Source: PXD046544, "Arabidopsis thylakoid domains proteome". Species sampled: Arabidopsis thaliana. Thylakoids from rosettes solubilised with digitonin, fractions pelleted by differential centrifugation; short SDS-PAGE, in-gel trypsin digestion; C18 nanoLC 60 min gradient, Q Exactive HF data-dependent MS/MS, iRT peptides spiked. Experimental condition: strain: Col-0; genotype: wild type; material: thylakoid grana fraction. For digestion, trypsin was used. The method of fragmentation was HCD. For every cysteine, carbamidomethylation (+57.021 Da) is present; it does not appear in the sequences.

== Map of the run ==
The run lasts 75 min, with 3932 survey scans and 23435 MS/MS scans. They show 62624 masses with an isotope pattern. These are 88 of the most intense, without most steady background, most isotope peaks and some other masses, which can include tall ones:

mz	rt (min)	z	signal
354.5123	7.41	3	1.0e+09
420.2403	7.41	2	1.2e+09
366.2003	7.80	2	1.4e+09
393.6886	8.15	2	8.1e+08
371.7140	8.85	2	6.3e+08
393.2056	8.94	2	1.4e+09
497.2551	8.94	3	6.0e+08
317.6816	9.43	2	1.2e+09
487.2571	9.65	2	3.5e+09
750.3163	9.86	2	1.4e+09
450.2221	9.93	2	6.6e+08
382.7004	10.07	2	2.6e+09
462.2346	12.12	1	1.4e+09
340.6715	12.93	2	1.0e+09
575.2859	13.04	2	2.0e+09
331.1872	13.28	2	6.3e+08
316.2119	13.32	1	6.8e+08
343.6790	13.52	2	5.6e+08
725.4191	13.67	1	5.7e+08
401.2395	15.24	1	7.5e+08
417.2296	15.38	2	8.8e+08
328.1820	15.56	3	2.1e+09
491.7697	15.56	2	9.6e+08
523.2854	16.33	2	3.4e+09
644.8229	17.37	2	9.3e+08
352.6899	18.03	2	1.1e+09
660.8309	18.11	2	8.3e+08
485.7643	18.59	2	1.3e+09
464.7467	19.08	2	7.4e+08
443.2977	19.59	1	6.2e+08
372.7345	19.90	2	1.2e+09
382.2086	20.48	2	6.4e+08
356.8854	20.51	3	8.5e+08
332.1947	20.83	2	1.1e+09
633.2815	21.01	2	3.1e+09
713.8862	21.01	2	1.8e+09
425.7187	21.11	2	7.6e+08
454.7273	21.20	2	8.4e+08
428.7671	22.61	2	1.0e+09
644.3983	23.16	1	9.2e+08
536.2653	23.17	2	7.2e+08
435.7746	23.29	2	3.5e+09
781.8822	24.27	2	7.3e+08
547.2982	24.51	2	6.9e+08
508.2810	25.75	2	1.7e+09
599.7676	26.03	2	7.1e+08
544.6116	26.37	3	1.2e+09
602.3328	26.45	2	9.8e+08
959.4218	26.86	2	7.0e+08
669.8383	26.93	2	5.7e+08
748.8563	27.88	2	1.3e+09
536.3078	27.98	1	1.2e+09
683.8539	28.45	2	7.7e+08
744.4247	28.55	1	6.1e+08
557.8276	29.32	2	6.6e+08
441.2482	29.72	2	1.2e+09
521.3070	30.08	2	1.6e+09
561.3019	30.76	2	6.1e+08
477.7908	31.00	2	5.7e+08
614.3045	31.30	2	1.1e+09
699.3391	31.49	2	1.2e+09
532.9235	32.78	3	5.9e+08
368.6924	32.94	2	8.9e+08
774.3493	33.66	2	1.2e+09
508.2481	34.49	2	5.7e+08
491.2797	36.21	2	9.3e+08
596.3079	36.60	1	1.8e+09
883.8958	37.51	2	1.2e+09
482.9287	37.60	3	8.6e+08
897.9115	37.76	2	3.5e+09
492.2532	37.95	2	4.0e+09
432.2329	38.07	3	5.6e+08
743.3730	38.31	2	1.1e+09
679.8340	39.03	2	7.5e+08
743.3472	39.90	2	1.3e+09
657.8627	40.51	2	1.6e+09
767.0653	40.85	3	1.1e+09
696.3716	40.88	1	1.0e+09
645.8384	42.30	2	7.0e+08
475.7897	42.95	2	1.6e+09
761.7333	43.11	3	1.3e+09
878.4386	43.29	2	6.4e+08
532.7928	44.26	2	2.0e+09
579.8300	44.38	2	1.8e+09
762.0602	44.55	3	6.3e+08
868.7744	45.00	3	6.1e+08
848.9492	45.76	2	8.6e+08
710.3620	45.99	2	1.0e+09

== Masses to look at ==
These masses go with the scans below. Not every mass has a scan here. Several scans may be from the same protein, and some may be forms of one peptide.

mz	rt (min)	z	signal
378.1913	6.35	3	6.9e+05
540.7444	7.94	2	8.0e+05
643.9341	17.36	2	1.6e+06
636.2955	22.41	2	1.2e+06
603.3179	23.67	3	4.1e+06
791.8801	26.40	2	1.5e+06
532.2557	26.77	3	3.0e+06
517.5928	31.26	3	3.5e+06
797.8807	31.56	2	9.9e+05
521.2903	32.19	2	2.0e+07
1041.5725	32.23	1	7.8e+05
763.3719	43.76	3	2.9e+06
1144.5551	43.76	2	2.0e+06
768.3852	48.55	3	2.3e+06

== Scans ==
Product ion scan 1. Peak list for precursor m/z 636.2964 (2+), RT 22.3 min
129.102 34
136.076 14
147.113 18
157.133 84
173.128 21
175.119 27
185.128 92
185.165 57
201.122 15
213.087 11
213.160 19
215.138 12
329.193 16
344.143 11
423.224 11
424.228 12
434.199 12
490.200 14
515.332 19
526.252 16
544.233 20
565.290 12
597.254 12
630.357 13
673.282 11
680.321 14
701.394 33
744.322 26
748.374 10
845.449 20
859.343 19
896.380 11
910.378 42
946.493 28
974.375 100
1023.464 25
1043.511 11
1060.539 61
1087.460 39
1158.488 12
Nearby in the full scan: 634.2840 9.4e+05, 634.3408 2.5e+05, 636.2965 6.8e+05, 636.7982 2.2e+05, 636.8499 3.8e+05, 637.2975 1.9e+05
Match: LALN[Deamidated]DAM[Oxidation]TYDK
Confidence in the match: confident
From: Thylakoid lumenal 29 kDa protein, chloroplastic (TL29, P82281)
What each peak is:
  147.113 y1
  526.252 y4
  673.282 y5
  744.322 y6
  859.343 y7
  974.375 y8
  1087.460 y9
  544.233 y9 2+
  1158.488 y10
  185.128 b2
  129.102 y1-H2O
  680.321 y6-CH4SO
  910.378 y8-CH4SO
  1023.464 y9-CH4SO
  157.133 a2
  344.143 internal LN[Deamidated]D
  136.076 imm. Y

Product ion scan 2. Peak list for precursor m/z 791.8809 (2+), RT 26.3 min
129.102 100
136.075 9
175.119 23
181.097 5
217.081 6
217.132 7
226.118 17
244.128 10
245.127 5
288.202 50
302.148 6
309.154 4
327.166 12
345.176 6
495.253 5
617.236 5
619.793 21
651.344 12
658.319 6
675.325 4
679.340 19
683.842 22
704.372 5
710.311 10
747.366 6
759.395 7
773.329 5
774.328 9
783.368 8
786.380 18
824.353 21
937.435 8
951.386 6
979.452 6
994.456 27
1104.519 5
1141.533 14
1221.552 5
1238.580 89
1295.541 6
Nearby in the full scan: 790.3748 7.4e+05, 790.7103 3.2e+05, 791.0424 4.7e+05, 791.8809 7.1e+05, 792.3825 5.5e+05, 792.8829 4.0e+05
Match: TDKPFGINGSM[Dioxidation]DLR
Confidence in the match: probable
From: Photosystem II 10 kDa polypeptide, chloroplastic (PSBR, P27202)
What each peak is:
  175.119 y1
  288.202 y2
  710.311 y6
  824.353 y7
  937.435 y8
  994.456 y9
  1141.533 y10
  1238.580 y11
  619.793 y11 2+
  683.842 y12 2+
  217.081 b2
  345.176 b3
  759.395 b7
  1295.541 b12
  1221.552 y11-NH3
  675.325 y12-NH3 2+
  327.166 b3-H2O
  783.368 parent-NH3 2+
  217.132 internal PF-CO
  244.128 internal DK
  245.127 internal PF
  302.148 internal PFG

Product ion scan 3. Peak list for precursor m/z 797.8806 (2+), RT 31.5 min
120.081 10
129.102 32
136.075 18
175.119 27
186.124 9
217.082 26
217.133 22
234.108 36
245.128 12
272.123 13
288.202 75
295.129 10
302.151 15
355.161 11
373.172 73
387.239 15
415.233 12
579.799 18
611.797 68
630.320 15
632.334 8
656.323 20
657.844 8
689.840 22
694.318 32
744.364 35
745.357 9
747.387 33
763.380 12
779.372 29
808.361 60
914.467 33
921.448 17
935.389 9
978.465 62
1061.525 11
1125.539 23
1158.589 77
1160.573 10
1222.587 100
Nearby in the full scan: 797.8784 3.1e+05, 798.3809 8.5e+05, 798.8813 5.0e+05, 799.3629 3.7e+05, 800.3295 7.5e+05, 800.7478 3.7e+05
Against scan 2, this peptide measures about 12.00 Da heavier. Shared peaks include that scan's b2, y1 and y2. Moved by the same mass, divided by the ion's charge: scan 2's y12 2+ to 689.840.
Match: TDK[Formyl]PFGINGSM[Oxidation]DLR
Confidence in the match: probable
From: Photosystem II 10 kDa polypeptide, chloroplastic (PSBR, P27202)
What each peak is:
  175.119 y1
  288.202 y2
  694.318 y6
  808.361 y7
  921.448 y8
  978.465 y9
  1125.539 y10
  1222.587 y11
  611.797 y11 2+
  689.840 y12 2+
  217.082 b2
  373.172 b3
  630.320 y6-CH4SO
  744.364 y7-CH4SO
  914.467 y9-CH4SO
  1158.589 y11-CH4SO
  579.799 y11-CH4SO 2+
  657.844 y12-CH4SO 2+
  355.161 b3-H2O
  217.133 internal PF-CO
  245.128 internal PF
  272.123 internal DK[Formyl]
  302.151 internal PFG
  415.233 internal PFGI
  120.081 imm. F

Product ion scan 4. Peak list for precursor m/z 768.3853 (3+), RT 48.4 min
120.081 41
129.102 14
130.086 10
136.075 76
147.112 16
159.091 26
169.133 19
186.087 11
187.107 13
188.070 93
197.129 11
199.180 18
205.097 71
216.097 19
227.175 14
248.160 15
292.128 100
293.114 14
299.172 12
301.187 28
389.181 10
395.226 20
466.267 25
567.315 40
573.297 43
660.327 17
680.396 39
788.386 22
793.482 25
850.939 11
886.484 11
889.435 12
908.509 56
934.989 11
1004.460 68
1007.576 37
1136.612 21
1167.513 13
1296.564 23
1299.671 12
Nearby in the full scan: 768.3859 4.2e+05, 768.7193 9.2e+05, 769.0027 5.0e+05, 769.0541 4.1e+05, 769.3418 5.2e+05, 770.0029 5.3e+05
Match: SRETVSQTDYEVDLITAFTK
Confidence in the match: confident
From: Thylakoid lumenal 29 kDa protein, chloroplastic (TL29, P82281)
What each peak is:
  147.112 y1
  248.160 y2
  395.226 y3
  466.267 y4
  567.315 y5
  680.396 y6
  793.482 y7
  908.509 y8
  1007.576 y9
  1136.612 y10
  1299.671 y11
  573.297 b5
  660.327 b6
  788.386 b7
  889.435 b8
  1004.460 b9
  1167.513 b10
  1296.564 b11
  129.102 y1-H2O
  130.086 y1-NH3
  187.107 internal VS
  199.180 internal LI-CO
  216.097 internal SQ
  227.175 internal LI
  293.114 internal YE
  120.081 imm. F
  136.075 imm. Y

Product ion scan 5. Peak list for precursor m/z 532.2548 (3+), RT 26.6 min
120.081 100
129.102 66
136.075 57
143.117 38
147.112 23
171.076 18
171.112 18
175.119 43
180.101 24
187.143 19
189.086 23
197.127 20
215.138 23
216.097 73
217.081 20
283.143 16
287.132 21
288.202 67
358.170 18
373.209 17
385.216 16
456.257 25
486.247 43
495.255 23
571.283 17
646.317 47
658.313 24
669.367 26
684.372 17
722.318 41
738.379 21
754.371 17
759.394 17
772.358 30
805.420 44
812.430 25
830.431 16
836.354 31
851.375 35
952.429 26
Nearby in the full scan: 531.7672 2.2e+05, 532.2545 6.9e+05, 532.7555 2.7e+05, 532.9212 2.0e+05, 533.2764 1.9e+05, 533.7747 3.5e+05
Match: TDKPFGINGS[Formyl]M[Oxidation]DLR
Confidence in the match: possible
From: Photosystem II 10 kDa polypeptide, chloroplastic (PSBR, P27202), if the peptide is right
What each peak is:
  175.119 y1
  288.202 y2
  722.318 y6
  836.354 y7
  217.081 b2
  646.317 b6
  759.394 b7
  385.216 y3-H2O
  658.313 y6-CH4SO
  772.358 y7-CH4SO
  571.283 b5-H2O
  189.086 a2
  120.081 imm. F

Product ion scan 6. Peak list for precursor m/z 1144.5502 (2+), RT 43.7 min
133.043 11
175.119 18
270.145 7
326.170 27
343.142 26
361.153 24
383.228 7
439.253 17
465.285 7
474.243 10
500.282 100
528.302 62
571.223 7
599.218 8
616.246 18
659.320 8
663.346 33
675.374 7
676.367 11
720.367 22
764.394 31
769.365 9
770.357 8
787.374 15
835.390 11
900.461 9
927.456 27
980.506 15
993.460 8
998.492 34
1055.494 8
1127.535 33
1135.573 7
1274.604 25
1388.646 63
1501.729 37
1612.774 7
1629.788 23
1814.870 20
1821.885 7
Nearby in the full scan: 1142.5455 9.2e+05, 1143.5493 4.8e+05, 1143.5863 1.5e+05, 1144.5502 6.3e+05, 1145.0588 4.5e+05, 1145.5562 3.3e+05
Match: LSCLGQQINFEAYTYPVER
Confidence in the match: confident
From: Thylakoid lumenal 29 kDa protein, chloroplastic (TL29, P82281)
What each peak is:
  175.119 y1
  500.282 y4
  663.346 y5
  764.394 y6
  927.456 y7
  998.492 y8
  1127.535 y9
  1274.604 y10
  1388.646 y11
  1501.729 y12
  1629.788 y13
  1814.870 y15
  361.153 b3
  659.320 b6
  787.374 b7
  900.461 b8
  1612.774 y13-NH3
  343.142 b3-H2O
  769.365 b7-H2O
  326.170 internal PVE
  133.043 imm. C(cam)

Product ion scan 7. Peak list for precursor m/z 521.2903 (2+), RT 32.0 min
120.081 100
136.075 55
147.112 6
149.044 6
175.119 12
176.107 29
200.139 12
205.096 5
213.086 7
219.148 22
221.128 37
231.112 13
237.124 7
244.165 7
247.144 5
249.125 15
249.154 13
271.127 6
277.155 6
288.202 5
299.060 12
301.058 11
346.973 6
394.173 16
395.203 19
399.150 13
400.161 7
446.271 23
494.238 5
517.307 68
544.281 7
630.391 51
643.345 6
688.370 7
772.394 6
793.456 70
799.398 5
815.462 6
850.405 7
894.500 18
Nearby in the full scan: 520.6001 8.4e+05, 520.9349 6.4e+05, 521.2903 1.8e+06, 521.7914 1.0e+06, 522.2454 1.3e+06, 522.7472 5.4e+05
Match: FTYLASAIR
Confidence in the match: confident
From: Thylakoid lumenal 29 kDa protein, chloroplastic (TL29, P82281)
What each peak is:
  175.119 y1
  288.202 y2
  446.271 y4
  517.307 y5
  630.391 y6
  793.456 y7
  894.500 y8
  249.125 b2
  231.112 b2-H2O
  394.173 b3-H2O
  221.128 a2
  277.155 internal YL
  120.081 imm. F
  136.075 imm. Y

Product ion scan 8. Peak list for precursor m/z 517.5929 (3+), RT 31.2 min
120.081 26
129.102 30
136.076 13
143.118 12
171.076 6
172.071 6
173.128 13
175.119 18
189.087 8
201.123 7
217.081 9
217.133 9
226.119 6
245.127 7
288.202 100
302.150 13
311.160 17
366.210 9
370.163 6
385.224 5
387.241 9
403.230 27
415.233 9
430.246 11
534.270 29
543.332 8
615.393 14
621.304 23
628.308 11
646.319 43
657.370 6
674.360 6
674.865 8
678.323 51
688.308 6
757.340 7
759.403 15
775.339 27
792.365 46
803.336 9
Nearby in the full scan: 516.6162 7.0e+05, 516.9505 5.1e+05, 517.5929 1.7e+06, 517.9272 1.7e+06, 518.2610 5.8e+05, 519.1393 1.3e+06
Relative to scan 2, this peptide measures about 31.99 Da lighter. Shared peaks include that scan's b2, b7, y1 and y2. Shifted by that mass: scan 2's y6 to 678.323, y7 to 792.365.
Match: TDKPFGINGSMDLR
Confidence in the match: confident
From: Photosystem II 10 kDa polypeptide, chloroplastic (PSBR, P27202)
What each peak is:
  175.119 y1
  288.202 y2
  403.230 y3
  534.270 y4
  621.304 y5
  678.323 y6
  792.365 y7
  217.081 b2
  646.319 b6
  759.403 b7
  302.150 y5-H2O 2+
  775.339 y7-NH3
  628.308 b6-H2O
  189.087 a2
  172.071 internal NG
  217.133 internal PF-CO
  245.127 internal PF
  415.233 internal PFGI
  430.246 internal KPFG
  120.081 imm. F

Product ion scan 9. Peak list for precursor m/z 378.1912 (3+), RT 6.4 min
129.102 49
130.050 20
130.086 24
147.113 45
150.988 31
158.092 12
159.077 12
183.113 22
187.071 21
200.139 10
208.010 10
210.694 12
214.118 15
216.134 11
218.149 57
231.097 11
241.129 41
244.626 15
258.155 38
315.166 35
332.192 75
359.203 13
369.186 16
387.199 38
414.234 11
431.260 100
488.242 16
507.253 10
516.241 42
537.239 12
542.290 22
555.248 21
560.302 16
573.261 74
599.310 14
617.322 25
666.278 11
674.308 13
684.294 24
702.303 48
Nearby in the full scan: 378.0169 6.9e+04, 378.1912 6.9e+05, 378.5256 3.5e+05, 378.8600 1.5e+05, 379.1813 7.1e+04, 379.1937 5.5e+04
Match: TREEGEVNAK
Confidence in the match: confident
From: Translation initiation factor IF-2, chloroplastic (At1g17220, Q9SHI1)
What each peak is:
  147.113 y1
  218.149 y2
  332.192 y3
  431.260 y4
  216.134 y4 2+
  560.302 y5
  617.322 y6
  258.155 b2
  387.199 b3
  516.241 b4
  573.261 b5
  702.303 b6
  129.102 y1-H2O
  130.086 y1-NH3
  200.139 y2-H2O
  315.166 y3-NH3
  414.234 y4-NH3
  542.290 y5-H2O
  599.310 y6-H2O
  507.253 y9-H2O 2+
  241.129 b2-NH3
  369.186 b3-H2O
  555.248 b5-H2O
  684.294 b6-H2O
  359.203 a3
  488.242 a4
  674.308 a6
  159.077 internal EG-CO
  187.071 internal EG
  214.118 internal VN

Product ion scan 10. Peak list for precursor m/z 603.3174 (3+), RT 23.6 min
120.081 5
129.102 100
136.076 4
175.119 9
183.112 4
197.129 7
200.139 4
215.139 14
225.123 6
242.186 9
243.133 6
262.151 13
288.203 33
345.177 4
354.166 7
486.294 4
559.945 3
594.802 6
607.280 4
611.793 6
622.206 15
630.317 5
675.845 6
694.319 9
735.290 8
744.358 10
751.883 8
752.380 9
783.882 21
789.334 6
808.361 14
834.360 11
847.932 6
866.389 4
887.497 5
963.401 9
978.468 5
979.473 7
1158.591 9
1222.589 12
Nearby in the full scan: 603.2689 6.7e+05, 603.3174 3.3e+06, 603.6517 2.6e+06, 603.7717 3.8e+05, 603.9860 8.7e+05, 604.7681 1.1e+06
Against scan 3, the neutral mass is about 213.18 Da heavier. Shared peaks include that scan's y1, y2, y6, y7, y9, y11 and y11 2+.
Match: IKTDKPFGINGSM[Oxidation]DLR
Confidence in the match: confident
From: Photosystem II 10 kDa polypeptide, chloroplastic (PSBR, P27202)
What each peak is:
  175.119 y1
  288.203 y2
  694.319 y6
  808.361 y7
  978.468 y9
  1222.589 y11
  611.793 y11 2+
  675.845 y12 2+
  783.882 y14 2+
  847.932 y15 2+
  242.186 b2
  887.497 b8
  630.317 y6-CH4SO
  744.358 y7-CH4SO
  1158.591 y11-CH4SO
  751.883 y14-CH4SO 2+
  345.177 internal KTD
  120.081 imm. F
  752.380 y14-CH4SO 2+ isotope

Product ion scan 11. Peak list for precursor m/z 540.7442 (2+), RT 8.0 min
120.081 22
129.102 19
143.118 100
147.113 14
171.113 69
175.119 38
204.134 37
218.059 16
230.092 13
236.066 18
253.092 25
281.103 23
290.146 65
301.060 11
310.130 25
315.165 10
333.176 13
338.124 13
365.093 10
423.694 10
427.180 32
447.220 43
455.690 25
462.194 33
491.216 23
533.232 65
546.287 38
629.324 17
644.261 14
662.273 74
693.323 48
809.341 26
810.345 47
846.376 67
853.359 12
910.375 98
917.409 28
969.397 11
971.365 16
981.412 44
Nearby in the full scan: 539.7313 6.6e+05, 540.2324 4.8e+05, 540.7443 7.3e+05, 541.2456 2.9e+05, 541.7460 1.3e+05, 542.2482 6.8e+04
Match: VAGCM[Oxidation]VNEGK
Confidence in the match: confident
From: Translation initiation factor IF-2, chloroplastic (At1g17220, Q9SHI1)
What each peak is:
  147.113 y1
  204.134 y2
  333.176 y3
  447.220 y4
  546.287 y5
  693.323 y6
  853.359 y7
  427.180 y7 2+
  910.375 y8
  455.690 y8 2+
  981.412 y9
  171.113 b2
  129.102 y1-H2O
  315.165 y3-H2O
  629.324 y6-CH4SO
  846.376 y8-CH4SO
  423.694 y8-CH4SO 2+
  917.409 y9-CH4SO
  143.118 a2
  218.059 internal GC
  365.093 internal GCM[Oxidation]

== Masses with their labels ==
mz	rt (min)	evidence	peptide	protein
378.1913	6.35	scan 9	TREEGEVNAK	At1g17220
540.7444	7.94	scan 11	VAGCM[Oxidation]VNEGK	At1g17220
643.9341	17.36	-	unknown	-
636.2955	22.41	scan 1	LALN[Deamidated]DAM[Oxidation]TYDK	TL29
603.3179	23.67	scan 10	IKTDKPFGINGSM[Oxidation]DLR	PSBR
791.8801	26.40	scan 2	TDKPFGINGSM[Dioxidation]DLR	PSBR
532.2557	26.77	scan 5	TDKPFGINGS[Formyl]M[Oxidation]DLR (only a guess)	PSBR, if the peptide is right
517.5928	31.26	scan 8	TDKPFGINGSMDLR	PSBR
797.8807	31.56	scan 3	TDK[Formyl]PFGINGSM[Oxidation]DLR	PSBR
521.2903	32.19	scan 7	FTYLASAIR	TL29
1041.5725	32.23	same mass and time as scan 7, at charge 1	FTYLASAIR	TL29
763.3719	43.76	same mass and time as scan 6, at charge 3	LSCLGQQINFEAYTYPVER	TL29
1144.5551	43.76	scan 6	LSCLGQQINFEAYTYPVER	TL29
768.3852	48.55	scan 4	SRETVSQTDYEVDLITAFTK	TL29

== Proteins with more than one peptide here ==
- Scans 1, 4, 6 and 7: 4 peptides of Thylakoid lumenal 29 kDa protein, chloroplastic (TL29, P82281). These scans cover residues 119-129, 193-201 and 303-341 of its 349 residues.
- Scans 2, 3, 8 and 10: 2 peptides of Photosystem II 10 kDa polypeptide, chloroplastic (PSBR, P27202). These scans cover residues 47-62 of its 140 residues. Scan 5 may belong here too.
- Scans 9 and 11: 2 peptides of Translation initiation factor IF-2, chloroplastic (At1g17220, Q9SHI1). These scans cover residues 240-249 and 933-942 of its 1026 residues.